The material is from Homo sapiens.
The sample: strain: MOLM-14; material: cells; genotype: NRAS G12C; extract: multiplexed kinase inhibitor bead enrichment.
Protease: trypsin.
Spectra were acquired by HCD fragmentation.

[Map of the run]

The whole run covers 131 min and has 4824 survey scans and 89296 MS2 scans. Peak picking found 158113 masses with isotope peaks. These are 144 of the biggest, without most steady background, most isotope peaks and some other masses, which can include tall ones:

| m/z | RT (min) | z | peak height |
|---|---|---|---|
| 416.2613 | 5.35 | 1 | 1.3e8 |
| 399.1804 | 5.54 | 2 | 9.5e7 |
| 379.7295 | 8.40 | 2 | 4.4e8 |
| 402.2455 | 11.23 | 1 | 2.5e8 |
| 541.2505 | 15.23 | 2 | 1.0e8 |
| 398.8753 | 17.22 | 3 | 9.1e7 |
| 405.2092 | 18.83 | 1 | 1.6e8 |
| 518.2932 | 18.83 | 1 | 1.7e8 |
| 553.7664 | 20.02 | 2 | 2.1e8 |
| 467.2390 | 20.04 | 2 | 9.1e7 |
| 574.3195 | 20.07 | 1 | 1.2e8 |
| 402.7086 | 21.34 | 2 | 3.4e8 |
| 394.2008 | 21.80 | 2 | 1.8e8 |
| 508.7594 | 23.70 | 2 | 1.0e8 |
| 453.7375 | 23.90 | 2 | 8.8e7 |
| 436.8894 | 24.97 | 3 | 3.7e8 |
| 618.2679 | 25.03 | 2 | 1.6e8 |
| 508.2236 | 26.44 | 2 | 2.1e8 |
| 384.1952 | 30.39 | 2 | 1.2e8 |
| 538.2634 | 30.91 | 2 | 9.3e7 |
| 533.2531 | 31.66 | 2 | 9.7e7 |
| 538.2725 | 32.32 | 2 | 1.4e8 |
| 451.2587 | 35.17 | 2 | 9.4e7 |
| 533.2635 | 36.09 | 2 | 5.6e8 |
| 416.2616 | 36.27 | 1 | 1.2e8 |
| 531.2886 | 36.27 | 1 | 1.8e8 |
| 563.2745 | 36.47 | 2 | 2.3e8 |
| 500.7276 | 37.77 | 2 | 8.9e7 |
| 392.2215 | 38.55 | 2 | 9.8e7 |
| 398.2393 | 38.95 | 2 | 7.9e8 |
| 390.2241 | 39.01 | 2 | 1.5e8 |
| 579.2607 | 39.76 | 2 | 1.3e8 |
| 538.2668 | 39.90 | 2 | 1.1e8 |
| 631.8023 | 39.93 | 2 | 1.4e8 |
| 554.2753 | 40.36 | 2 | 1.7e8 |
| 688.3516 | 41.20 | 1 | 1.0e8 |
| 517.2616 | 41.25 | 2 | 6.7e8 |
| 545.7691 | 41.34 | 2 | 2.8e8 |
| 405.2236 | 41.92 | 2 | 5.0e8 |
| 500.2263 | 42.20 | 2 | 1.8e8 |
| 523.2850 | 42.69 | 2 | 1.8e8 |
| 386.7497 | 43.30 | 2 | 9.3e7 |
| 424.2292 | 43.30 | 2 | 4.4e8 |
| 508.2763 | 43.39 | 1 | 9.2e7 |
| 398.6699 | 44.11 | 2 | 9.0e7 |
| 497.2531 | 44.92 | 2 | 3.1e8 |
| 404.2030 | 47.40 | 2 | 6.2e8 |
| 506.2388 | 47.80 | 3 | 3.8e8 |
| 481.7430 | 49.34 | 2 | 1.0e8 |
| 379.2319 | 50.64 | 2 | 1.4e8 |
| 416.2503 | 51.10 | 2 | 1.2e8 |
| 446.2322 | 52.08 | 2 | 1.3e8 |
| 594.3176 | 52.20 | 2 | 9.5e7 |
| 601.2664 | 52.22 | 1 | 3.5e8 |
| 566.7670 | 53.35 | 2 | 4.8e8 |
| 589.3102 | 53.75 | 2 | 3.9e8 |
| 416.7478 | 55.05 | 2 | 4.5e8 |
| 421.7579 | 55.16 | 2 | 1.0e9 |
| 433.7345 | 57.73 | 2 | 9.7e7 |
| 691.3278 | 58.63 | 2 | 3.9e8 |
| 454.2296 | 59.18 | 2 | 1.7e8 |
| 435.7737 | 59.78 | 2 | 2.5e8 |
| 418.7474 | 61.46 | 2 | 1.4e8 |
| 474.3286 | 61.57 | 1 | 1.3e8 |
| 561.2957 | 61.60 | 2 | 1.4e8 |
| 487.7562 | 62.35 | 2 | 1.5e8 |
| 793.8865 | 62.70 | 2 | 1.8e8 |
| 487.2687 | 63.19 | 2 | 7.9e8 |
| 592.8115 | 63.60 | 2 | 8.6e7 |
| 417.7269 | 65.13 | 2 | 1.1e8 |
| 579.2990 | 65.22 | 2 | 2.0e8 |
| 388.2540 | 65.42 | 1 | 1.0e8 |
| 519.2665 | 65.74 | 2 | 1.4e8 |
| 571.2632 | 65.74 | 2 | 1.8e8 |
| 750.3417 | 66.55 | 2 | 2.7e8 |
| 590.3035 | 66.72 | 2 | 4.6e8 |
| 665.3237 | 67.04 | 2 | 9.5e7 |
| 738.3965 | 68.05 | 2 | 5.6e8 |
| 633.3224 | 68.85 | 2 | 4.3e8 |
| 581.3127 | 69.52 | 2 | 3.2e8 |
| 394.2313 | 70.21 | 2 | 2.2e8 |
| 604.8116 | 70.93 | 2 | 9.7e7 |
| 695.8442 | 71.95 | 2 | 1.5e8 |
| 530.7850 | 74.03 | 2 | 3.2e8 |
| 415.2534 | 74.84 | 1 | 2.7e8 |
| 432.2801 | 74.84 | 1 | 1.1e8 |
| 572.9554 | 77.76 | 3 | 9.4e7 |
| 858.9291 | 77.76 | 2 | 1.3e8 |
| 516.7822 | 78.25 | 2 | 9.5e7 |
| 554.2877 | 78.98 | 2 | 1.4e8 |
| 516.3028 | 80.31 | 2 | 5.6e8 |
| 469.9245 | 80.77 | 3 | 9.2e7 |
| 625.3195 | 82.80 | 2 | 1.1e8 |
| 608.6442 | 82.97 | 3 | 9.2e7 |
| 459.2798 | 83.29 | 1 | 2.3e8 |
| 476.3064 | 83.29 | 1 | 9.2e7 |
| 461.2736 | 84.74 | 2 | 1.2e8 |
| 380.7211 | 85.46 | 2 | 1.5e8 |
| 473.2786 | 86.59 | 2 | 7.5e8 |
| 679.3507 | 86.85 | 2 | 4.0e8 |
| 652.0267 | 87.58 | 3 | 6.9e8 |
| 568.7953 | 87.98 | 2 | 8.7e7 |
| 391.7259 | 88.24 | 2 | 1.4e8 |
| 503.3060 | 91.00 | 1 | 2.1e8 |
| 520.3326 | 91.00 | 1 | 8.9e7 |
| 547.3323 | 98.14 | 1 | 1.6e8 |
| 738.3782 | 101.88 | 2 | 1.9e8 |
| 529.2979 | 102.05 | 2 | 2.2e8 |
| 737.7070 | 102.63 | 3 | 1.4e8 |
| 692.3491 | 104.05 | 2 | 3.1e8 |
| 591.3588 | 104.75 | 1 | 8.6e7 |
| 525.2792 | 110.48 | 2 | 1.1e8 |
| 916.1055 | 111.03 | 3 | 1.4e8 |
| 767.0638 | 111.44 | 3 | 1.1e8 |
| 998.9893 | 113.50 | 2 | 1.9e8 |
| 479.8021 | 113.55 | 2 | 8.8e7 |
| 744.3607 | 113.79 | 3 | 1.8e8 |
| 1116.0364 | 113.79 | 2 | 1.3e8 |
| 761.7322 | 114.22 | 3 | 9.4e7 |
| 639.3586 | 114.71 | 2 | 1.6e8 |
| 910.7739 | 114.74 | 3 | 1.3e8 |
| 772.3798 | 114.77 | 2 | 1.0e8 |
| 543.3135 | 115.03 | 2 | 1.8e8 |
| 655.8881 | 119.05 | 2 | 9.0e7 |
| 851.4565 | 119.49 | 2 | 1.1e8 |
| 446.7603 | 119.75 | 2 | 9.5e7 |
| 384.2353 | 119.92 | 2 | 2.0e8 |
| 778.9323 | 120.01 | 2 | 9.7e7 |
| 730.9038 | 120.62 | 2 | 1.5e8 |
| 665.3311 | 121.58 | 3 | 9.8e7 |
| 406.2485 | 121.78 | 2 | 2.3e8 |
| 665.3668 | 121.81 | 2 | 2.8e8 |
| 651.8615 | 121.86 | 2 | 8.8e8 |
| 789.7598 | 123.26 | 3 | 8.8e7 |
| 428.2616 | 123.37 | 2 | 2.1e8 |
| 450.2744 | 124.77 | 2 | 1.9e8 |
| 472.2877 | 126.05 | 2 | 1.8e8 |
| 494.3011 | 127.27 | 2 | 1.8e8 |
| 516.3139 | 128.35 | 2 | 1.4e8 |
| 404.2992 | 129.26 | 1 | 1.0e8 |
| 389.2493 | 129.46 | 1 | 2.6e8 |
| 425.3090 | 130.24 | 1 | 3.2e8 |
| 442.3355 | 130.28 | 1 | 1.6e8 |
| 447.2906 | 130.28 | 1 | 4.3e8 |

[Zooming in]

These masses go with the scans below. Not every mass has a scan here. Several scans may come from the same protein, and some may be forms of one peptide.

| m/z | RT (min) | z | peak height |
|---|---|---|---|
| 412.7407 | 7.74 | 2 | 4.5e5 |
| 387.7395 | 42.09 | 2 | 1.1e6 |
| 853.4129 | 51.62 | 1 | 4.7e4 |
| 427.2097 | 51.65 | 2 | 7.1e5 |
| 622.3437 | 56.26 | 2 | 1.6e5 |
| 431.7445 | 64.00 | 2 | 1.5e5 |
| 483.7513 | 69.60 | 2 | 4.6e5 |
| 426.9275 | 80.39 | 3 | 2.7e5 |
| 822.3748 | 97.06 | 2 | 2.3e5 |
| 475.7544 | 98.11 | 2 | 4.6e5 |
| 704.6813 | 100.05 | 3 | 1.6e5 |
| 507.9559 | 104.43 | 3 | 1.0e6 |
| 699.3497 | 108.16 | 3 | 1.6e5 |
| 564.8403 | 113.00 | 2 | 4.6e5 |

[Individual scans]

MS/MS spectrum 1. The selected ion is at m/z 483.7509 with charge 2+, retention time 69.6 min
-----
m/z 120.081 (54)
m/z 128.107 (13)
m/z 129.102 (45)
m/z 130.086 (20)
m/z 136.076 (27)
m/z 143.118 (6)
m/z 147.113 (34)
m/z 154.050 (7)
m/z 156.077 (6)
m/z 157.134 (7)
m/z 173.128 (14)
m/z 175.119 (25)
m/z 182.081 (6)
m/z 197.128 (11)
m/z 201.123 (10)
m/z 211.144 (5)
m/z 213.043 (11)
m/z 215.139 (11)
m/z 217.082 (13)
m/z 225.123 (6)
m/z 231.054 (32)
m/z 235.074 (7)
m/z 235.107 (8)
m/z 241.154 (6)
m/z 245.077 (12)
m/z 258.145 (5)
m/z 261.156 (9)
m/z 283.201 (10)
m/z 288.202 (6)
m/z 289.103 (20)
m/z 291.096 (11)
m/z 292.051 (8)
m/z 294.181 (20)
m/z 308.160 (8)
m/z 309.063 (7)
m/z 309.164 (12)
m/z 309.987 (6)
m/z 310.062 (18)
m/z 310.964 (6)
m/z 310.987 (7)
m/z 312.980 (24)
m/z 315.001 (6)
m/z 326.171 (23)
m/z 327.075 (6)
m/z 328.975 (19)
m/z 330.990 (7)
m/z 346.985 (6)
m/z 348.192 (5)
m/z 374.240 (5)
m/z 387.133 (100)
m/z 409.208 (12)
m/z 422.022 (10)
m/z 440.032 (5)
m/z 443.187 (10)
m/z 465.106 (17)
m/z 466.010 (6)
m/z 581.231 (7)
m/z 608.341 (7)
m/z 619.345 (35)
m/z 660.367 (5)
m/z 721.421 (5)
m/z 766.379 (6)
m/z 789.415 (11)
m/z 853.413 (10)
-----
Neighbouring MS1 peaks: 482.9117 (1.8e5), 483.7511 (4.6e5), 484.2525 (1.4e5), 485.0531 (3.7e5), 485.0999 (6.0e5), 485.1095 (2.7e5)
Peptide matches: {"ISM[Oxidation]PLDFK": "99%"}
Protein: Mitogen-activated protein kinase kinase kinase 11 (MAP3K11, Q16584)
Fragment ions: 147.113 y1 +K, 294.181 y2 +F, 409.208 y3 +D, 619.345 y5 +PL, 766.379 y6 +M[Oxidation], 853.413 y7 +S, 201.123 b2 +IS, 129.102 y1-H2O, 130.086 y1-NH3, 789.415 y7-CH4SO, 173.128 a2, 326.171 int. PLD, 120.081 immonium F

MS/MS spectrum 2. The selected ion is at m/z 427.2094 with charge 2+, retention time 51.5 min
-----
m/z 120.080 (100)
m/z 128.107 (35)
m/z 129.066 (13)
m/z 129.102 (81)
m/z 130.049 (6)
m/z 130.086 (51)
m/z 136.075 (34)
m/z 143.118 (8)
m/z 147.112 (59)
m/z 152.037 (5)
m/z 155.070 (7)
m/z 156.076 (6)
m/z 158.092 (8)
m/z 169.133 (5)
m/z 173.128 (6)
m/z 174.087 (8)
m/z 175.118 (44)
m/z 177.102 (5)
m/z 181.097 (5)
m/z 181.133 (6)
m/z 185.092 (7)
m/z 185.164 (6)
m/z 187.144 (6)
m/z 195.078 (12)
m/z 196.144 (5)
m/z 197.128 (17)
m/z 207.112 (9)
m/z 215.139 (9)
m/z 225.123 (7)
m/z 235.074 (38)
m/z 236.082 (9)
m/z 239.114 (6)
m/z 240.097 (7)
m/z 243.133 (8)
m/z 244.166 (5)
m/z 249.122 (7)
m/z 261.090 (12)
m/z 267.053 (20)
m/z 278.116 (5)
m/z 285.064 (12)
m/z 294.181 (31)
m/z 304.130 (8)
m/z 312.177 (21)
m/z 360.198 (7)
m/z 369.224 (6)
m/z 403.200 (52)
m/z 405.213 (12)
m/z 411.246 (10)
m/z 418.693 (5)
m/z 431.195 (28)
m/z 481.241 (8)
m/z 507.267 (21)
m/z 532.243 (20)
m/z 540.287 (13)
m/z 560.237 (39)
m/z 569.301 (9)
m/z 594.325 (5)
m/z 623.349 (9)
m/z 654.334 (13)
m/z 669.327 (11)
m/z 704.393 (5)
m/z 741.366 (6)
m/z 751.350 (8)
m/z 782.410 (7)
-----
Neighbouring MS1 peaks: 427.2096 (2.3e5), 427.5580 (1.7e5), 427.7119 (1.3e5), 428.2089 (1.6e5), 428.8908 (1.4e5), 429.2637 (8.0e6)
Peptide matches: {"SM[Oxidation]PLDFK": "85%"}
Protein: Mitogen-activated protein kinase kinase kinase 11 (MAP3K11, Q16584)
Fragment ions: 147.112 y1 +K, 294.181 y2 +F, 235.074 b2 +SM[Oxidation], 560.237 b5 +PLD, 129.102 y1-H2O, 130.086 y1-NH3, 304.130 a3, 532.243 a5, 418.693 precursor-NH3^2+, 120.080 immonium F

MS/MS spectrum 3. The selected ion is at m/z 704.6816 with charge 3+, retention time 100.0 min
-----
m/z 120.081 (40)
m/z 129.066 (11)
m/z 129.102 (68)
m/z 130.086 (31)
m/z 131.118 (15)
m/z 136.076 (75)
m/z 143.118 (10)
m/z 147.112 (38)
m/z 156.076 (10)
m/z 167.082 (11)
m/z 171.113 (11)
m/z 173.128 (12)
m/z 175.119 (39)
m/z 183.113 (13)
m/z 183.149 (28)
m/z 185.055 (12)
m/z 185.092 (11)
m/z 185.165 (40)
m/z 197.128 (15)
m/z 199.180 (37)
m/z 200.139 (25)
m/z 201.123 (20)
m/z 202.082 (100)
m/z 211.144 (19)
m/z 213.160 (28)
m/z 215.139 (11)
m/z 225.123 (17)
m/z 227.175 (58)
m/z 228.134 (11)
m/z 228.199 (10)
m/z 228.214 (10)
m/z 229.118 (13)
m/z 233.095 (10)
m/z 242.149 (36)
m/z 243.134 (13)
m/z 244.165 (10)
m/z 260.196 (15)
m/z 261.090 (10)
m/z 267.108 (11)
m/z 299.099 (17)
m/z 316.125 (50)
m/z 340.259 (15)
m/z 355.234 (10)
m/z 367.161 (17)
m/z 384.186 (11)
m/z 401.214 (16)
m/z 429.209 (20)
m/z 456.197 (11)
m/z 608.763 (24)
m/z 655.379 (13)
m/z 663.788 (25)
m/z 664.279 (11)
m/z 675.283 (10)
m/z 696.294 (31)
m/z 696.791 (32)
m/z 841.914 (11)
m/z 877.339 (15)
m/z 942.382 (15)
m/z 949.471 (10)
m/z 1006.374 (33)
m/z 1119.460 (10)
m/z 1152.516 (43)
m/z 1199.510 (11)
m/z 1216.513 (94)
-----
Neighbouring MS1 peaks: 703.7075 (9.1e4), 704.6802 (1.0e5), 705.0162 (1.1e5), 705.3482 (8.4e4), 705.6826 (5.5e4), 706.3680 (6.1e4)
Peptide matches: {"SNNILLLQPIESDDM[Oxidation]EHK": "99%"}
Protein: Mitogen-activated protein kinase kinase kinase 11 (MAP3K11, Q16584)
Fragment ions: 147.112 y1 +K, 675.283 y5, 877.339 y7 +SD, 1006.374 y8 +E, 1119.460 y9 +I, 1216.513 y10 +P, 608.763 y10^2+, 202.082 b2 +SN, 316.125 b3 +N, 429.209 b4 +I, 655.379 b6 +LL, 129.102 y1-H2O, 130.086 y1-NH3, 942.382 y8-CH4SO, 1152.516 y10-CH4SO, 663.788 y11-H2O^2+, 664.279 y11-NH3^2+, 185.055 b2-NH3, 299.099 b3-NH3, 401.214 a4, 340.259 int. ILL, 355.234 int. LLQ

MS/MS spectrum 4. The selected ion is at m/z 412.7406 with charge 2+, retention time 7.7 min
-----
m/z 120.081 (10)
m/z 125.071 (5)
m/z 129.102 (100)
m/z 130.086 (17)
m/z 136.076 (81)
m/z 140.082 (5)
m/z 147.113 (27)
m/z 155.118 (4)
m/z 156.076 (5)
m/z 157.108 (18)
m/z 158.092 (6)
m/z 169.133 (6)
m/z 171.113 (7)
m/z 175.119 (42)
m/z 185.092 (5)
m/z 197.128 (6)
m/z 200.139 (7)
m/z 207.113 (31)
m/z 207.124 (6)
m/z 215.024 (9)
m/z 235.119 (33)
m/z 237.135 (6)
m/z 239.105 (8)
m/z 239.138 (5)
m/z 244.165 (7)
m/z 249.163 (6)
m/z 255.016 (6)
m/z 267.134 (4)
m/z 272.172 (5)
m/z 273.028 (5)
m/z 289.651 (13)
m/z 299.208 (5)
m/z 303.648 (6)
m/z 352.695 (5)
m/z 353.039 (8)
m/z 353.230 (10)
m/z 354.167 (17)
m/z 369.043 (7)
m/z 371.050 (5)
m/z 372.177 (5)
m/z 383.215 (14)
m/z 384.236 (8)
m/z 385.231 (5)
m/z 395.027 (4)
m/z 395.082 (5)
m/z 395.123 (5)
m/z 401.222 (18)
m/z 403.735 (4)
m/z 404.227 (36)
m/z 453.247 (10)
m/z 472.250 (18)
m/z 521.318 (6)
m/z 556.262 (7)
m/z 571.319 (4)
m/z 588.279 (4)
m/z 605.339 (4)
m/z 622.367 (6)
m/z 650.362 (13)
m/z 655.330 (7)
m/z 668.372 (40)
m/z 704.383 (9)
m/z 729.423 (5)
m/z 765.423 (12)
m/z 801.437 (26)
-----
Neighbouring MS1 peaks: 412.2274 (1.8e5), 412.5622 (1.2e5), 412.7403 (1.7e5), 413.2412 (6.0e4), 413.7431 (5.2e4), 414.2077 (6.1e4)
Peptide matches: {"RPVPAER": "99%"}
Protein: Mitogen-activated protein kinase kinase kinase 11 (MAP3K11, Q16584)
Fragment ions: 175.119 y1 +R, 472.250 y4 +PAE, 571.319 y5 +V, 668.372 y6 +P, 353.230 b3 +RPV, 521.318 b5 +PA, 650.362 b6 +E, 157.108 y1-H2O, 158.092 y1-NH3, 237.135 b2-NH3, 622.367 a6, 403.735 precursor-H2O^2+, 404.227 precursor-NH3^2+

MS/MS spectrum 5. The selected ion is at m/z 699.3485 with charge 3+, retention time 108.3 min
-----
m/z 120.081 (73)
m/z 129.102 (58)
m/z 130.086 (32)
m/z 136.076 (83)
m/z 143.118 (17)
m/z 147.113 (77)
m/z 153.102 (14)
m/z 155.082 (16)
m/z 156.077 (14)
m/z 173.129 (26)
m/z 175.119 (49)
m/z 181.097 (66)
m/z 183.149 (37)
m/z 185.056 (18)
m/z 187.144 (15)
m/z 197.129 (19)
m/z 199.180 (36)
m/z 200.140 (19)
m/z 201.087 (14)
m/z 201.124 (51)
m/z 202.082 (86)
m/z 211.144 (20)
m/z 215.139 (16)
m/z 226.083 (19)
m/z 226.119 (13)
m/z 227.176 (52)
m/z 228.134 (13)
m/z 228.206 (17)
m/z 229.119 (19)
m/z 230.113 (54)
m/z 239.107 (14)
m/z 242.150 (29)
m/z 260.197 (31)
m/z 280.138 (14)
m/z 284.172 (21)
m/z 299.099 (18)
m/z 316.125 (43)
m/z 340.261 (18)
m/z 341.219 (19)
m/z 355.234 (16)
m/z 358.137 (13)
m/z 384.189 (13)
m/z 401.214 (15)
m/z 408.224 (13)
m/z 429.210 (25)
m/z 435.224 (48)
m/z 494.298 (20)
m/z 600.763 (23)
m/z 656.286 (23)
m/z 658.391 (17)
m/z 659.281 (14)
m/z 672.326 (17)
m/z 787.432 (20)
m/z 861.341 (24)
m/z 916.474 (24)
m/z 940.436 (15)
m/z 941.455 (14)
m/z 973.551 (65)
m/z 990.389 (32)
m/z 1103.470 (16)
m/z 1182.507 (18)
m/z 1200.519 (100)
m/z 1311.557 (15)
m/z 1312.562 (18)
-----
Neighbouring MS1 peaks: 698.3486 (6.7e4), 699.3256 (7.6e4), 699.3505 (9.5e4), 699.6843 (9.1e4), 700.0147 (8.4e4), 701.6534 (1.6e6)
Against scan 3, this peptide measures about 16.00 Da lighter. Shared peaks include that scan's b2, b3, b4 and y1. Shifted by that mass: scan 3's y5 to 659.281, y7 to 861.341, y8 to 990.389, y9 to 1103.470, y10 to 1200.519.
Peptide matches: {"SNNILLLQPIESDDMEHK": "99%"}
Protein: Mitogen-activated protein kinase kinase kinase 11 (MAP3K11, Q16584)
Fragment ions: 147.113 y1 +K, 284.172 y2 +H, 659.281 y5 +DME, 861.341 y7 +SD, 990.389 y8 +E, 1103.470 y9 +I, 1200.519 y10 +P, 600.763 y10^2+, 202.082 b2 +SN, 316.125 b3 +N, 429.210 b4 +I, 129.102 y1-H2O, 130.086 y1-NH3, 1182.507 y10-H2O, 1311.557 y11-NH3, 656.286 y11-NH3^2+, 185.056 b2-NH3, 299.099 b3-NH3, 401.214 a4, 340.261 int. ILL, 341.219 int. NIL, 355.234 int. LLQ, 1312.562 y11-NH3 isotope

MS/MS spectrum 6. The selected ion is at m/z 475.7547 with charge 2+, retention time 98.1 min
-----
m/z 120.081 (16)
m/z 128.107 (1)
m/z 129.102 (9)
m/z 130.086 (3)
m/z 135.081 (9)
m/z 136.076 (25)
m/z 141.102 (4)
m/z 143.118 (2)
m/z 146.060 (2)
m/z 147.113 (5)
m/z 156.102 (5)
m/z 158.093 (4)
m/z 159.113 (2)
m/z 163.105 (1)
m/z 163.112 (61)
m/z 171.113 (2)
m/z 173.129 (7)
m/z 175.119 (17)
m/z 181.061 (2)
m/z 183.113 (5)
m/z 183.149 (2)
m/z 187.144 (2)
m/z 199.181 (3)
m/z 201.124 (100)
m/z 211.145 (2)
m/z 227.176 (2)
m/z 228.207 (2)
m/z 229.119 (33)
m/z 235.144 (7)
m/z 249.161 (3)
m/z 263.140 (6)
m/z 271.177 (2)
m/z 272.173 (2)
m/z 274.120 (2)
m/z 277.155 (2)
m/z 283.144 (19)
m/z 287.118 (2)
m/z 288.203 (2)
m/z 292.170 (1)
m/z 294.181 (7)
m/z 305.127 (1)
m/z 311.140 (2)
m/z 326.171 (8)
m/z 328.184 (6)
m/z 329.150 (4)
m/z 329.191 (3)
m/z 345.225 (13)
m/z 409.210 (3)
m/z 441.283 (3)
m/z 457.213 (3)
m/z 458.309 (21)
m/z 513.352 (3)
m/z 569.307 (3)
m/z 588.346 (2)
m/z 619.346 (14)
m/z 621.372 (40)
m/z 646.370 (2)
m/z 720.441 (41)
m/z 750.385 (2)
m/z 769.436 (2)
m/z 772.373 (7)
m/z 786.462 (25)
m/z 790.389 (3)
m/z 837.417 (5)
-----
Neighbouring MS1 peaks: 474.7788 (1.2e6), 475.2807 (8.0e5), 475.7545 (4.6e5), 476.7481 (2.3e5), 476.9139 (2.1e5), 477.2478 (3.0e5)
Relative to scan 1, the neutral mass is about 15.99 Da lighter. The peaks in common include scan 1's b2, y1, y2, y3 and y5. Shifted by that mass: scan 1's y6 to 750.385, y7 to 837.417.
Peptide matches: {"ISMPLDFK": "99%"}
Protein: Mitogen-activated protein kinase kinase kinase 11 (MAP3K11, Q16584)
Fragment ions: 147.113 y1 +K, 294.181 y2 +F, 409.210 y3 +D, 619.346 y5 +PL, 750.385 y6 +M, 837.417 y7 +S, 201.124 b2 +IS, 129.102 y1-H2O, 130.086 y1-NH3, 277.155 y2-NH3, 183.113 b2-H2O, 173.129 a2, 326.171 int. PLD, 457.213 int. MPLD, 120.081 immonium F

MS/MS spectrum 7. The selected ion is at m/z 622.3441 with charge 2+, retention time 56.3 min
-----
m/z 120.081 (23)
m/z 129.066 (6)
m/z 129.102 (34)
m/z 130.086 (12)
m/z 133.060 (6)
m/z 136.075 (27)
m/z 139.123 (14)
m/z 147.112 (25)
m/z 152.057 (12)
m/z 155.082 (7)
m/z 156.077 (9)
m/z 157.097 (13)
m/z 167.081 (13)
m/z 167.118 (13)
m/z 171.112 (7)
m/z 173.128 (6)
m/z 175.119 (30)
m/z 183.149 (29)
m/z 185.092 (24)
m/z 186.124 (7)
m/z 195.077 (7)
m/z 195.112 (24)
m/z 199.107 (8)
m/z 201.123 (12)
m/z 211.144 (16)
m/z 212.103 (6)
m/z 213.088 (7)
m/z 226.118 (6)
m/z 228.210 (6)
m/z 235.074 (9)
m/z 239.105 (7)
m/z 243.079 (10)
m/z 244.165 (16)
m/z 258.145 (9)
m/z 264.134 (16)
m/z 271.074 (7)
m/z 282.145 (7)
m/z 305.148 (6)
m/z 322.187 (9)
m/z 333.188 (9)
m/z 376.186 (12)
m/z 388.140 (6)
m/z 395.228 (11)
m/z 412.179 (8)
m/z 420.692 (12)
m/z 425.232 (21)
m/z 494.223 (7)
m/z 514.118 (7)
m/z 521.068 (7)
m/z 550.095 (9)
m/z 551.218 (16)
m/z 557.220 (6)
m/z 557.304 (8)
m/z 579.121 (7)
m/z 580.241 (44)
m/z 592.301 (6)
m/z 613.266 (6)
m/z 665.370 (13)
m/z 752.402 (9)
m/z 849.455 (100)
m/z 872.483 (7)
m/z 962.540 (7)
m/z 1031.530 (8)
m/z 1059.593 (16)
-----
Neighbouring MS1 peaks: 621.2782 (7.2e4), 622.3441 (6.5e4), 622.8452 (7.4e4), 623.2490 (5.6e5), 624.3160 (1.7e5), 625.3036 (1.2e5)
Peptide matches: {"PSPLPSPQPAPR": "99%"}
Protein: Mitogen-activated protein kinase kinase kinase 11 (MAP3K11, Q16584)
Fragment ions: 175.119 y1 +R, 665.370 y6, 333.188 y6^2+, 752.402 y7 +S, 849.455 y8 +P, 425.232 y8^2+, 962.540 y9 +L, 1059.593 y10 +P, 185.092 b2 +PS, 282.145 b3 +P, 395.228 b4 +L, 167.081 b2-H2O, 264.134 b3-H2O, 157.097 a2

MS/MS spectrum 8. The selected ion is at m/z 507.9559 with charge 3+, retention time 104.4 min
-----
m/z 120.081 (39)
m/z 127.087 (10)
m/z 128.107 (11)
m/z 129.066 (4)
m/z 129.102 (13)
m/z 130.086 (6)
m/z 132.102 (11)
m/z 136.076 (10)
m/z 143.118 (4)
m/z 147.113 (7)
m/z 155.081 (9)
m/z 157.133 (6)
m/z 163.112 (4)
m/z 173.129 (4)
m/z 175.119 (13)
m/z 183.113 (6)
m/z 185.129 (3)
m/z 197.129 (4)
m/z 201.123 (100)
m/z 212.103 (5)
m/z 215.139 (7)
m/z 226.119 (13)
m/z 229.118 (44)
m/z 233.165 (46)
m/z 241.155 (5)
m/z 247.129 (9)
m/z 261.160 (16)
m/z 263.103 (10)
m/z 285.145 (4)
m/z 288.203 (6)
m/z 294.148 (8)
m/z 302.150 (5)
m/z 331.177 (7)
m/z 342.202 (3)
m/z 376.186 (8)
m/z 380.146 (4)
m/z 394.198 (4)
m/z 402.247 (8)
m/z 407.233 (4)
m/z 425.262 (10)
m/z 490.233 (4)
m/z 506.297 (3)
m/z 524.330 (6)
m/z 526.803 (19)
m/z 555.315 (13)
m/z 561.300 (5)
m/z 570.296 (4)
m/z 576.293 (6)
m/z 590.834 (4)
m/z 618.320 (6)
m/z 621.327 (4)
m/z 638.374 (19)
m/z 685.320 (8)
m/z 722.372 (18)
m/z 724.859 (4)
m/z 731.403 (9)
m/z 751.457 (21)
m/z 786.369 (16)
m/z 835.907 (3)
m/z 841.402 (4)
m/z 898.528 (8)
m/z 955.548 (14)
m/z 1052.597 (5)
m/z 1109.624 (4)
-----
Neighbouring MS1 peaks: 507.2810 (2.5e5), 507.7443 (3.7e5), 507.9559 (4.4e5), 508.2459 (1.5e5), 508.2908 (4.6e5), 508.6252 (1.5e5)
Peptide matches: {"VEIAGPGFINVHLR": "99%"}
Protein: Arginine--tRNA ligase, cytoplasmic (RARS1, P54136)
Fragment ions: 175.119 y1 +R, 288.203 y2 +L, 425.262 y3 +H, 524.330 y4 +V, 638.374 y5 +N, 751.457 y6 +I, 898.528 y7 +F, 955.548 y8 +G, 1052.597 y9 +P, 526.803 y9^2+, 1109.624 y10 +G, 555.315 y10^2+, 590.834 y11^2+ +A, 229.118 b2 +VE, 342.202 b3 +I, 201.123 a2, 127.087 int. GP-CO, 129.066 int. AG, 155.081 int. GP, 157.133 int. IA-CO, 185.129 int. IA, 212.103 int. GPG, 226.119 int. AGP, 233.165 int. FI-CO, 261.160 int. FI, 302.150 int. PGF, 120.081 immonium F

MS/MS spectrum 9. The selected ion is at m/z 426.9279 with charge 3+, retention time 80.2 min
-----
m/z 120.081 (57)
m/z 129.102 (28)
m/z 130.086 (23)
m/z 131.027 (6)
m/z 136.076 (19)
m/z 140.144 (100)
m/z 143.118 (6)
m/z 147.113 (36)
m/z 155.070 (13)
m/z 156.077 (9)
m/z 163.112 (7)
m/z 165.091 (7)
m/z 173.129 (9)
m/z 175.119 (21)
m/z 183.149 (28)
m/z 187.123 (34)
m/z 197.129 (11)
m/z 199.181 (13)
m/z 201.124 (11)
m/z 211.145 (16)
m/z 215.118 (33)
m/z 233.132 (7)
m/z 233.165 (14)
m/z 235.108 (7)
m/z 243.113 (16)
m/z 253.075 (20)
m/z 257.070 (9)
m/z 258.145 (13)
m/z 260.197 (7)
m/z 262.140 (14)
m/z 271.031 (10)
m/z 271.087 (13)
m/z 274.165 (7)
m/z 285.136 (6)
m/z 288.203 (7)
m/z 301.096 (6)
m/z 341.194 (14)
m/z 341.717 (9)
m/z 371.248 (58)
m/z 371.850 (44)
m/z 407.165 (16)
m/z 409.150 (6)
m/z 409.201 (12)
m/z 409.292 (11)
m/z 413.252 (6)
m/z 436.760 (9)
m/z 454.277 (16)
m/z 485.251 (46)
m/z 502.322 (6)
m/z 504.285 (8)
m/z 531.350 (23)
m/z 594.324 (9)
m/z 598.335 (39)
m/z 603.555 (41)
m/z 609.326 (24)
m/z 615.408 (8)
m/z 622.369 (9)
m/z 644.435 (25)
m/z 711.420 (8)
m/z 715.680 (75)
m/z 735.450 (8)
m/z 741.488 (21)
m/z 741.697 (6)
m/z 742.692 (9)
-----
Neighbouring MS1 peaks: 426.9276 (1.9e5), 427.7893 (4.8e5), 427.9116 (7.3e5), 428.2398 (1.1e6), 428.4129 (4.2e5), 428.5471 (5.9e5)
Peptide matches: {"RPSLPALHFIK": "99%"}
Protein: Isoform IB of Tyrosine-protein kinase ABL1 (ABL1, P00519-2)
Fragment ions: 147.113 y1 +K, 260.197 y2 +I, 413.252 y7^2+, 341.194 b3 +RPS, 454.277 b4 +L, 622.369 b6 +PA, 735.450 b7 +L, 436.760 b8^2+ +H, 129.102 y1-H2O, 130.086 y1-NH3, 711.420 y6-NH3, 120.081 immonium F

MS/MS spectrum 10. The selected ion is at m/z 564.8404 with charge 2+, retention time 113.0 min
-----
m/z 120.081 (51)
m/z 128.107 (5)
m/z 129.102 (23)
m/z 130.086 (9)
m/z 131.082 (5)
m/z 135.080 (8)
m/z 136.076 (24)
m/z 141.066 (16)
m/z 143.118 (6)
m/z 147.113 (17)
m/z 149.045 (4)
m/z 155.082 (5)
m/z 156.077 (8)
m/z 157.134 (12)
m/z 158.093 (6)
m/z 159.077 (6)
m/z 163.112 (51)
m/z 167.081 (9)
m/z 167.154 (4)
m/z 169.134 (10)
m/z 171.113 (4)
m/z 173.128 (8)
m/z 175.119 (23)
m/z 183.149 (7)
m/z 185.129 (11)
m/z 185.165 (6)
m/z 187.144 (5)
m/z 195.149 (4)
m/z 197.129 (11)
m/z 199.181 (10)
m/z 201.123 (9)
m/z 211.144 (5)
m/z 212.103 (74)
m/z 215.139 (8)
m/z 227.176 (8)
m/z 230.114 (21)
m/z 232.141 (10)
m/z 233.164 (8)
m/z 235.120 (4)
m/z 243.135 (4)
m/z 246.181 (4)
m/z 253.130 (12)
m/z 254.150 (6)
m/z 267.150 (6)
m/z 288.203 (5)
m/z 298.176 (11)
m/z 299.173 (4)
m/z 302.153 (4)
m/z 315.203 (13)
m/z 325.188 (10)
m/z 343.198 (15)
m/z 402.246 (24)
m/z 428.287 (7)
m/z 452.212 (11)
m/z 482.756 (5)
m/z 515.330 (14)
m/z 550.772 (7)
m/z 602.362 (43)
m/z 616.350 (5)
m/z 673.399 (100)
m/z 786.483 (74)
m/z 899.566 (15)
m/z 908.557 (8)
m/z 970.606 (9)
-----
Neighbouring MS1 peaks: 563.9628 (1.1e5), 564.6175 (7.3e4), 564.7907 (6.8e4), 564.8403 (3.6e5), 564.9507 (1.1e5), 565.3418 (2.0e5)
Peptide matches: {"GTALLASLGLGR": "99%"}
Protein: Mitogen-activated protein kinase kinase kinase 11 (MAP3K11, Q16584)
Fragment ions: 175.119 y1 +R, 232.141 y2 +G, 402.246 y4 +GL, 515.330 y5 +L, 602.362 y6 +S, 673.399 y7 +A, 786.483 y8 +L, 899.566 y9 +L, 970.606 y10 +A, 159.077 b2 +GT, 230.114 b3 +A, 343.198 b4 +L, 158.093 y1-NH3, 141.066 b2-H2O, 212.103 b3-H2O, 325.188 b4-H2O, 131.082 a2, 315.203 a4, 143.118 int. LG-CO, 157.134 int. AL-CO, 171.113 int. LG, 173.128 int. SL-CO, 185.129 int. AL, 199.181 int. LL-CO, 201.123 int. SL, 227.176 int. LL

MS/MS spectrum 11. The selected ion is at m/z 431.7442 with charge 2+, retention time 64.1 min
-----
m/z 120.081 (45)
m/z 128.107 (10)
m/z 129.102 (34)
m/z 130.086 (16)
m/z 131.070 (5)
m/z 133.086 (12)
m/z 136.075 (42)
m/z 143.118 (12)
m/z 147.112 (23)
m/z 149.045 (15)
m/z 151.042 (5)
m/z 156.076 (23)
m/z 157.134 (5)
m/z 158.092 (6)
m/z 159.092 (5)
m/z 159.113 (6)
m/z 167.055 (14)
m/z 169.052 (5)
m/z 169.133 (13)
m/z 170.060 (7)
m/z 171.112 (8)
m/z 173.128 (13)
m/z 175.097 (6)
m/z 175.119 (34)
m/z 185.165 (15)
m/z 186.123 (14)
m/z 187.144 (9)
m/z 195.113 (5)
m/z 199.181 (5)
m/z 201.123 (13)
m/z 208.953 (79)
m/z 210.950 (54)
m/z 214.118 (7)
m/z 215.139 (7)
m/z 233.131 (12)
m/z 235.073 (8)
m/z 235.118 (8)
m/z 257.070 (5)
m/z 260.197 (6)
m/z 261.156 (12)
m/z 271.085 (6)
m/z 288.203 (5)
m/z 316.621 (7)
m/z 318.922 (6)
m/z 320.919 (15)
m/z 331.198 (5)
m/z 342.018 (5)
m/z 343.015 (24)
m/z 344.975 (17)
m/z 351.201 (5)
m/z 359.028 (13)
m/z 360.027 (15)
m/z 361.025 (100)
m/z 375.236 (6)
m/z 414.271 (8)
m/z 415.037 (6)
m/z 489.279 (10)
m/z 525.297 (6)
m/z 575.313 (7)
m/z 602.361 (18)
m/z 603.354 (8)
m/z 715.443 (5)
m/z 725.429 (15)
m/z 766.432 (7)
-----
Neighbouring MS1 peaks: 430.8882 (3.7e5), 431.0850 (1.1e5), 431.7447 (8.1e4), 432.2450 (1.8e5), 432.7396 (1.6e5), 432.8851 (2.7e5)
Peptide matches: {"M[Oxidation]INIISR": "80%", "M[Oxidation]LREGLK": "10%"}
More than one peptide fits the precursor and some of the fragments.
Protein: Arginine--tRNA ligase, cytoplasmic (RARS1, P54136), if the peptide is right
Fragment ions, taking the likeliest candidate: 175.119 y1 +R, 375.236 y3 +IS, 602.361 y5 +NI, 715.443 y6 +I, 158.092 y1-NH3, 233.131 a2

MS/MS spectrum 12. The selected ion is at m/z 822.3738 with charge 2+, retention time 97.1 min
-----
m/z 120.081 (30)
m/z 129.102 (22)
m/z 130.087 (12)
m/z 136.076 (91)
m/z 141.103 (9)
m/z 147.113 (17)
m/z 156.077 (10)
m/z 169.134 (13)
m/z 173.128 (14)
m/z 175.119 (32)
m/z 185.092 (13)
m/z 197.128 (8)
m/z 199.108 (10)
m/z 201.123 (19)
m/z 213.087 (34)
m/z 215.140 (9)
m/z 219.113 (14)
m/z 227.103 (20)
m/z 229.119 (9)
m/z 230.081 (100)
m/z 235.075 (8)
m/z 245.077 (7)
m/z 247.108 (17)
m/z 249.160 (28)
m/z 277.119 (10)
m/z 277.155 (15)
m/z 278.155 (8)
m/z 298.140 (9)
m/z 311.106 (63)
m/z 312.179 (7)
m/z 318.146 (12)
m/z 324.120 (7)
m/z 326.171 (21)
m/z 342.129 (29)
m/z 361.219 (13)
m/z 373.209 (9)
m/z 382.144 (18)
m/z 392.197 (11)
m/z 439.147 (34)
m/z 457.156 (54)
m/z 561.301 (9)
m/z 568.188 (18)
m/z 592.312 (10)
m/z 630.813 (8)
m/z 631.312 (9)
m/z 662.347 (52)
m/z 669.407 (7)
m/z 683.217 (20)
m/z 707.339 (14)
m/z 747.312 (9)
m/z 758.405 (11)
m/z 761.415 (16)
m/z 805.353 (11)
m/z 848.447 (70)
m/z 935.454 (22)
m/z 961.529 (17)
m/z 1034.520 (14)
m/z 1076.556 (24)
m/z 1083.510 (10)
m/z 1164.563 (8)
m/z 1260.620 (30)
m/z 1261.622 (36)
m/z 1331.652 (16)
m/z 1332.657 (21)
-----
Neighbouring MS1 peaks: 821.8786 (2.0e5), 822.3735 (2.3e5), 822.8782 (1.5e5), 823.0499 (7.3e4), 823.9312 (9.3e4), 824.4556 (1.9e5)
Peptide matches: {"[Gln->pyro-Glu]-QDPDEDISVTAESVR": "99%"}
Protein: Mitogen-activated protein kinase kinase kinase 11 (MAP3K11, Q16584)
Fragment ions: 175.119 y1 +R, 361.219 y3 +SV, 561.301 y5 +AE, 662.347 y6 +T, 761.415 y7 +V, 848.447 y8 +S, 961.529 y9 +I, 1076.556 y10 +D, 324.120 b3 +[Gln->pyro-Glu]-QDP, 439.147 b4 +D, 568.188 b5 +E, 683.217 b6 +D, 342.129 int. PDE, 457.156 int. DPDE
Probable co-eluting peptide: YM[Oxidation]APEVLDDSINMK (2+), giving 147.113 y1, 278.155 y2, 311.106 b2, 382.144 b3, 392.197 y3, 592.312 y5, 707.339 y6, 935.454 y8, 1034.520 y9, 1260.620 y11, 1331.652 y12

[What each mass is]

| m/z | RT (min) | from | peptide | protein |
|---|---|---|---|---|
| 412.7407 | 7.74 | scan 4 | RPVPAER | MAP3K11 |
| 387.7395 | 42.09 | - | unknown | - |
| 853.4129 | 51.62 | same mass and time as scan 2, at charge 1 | SM[Oxidation]PLDFK | MAP3K11 |
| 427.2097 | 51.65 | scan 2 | SM[Oxidation]PLDFK | MAP3K11 |
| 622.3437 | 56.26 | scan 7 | PSPLPSPQPAPR | MAP3K11 |
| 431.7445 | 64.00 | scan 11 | M[Oxidation]INIISR (uncertain) | RARS1, if the peptide is right |
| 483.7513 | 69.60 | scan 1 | ISM[Oxidation]PLDFK | MAP3K11 |
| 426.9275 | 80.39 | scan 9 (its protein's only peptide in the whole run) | RPSLPALHFIK | ABL1 (rests on one peptide) |
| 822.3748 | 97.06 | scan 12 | [Gln->pyro-Glu]-QDPDEDISVTAESVR | MAP3K11 |
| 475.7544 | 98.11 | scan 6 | ISMPLDFK | MAP3K11 |
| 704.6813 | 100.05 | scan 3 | SNNILLLQPIESDDM[Oxidation]EHK | MAP3K11 |
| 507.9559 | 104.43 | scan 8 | VEIAGPGFINVHLR | RARS1 |
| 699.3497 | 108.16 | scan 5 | SNNILLLQPIESDDMEHK | MAP3K11 |
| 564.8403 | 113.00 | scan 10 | GTALLASLGLGR | MAP3K11 |

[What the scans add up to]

- Scans 1, 2, 3, 4, 5, 6, 7, 10 and 12: 7 peptides of Mitogen-activated protein kinase kinase kinase 11 (MAP3K11, Q16584). These scans cover residues 148-162, 244-261, 492-499, 625-631, 648-659 and 788-799 of its 847 residues.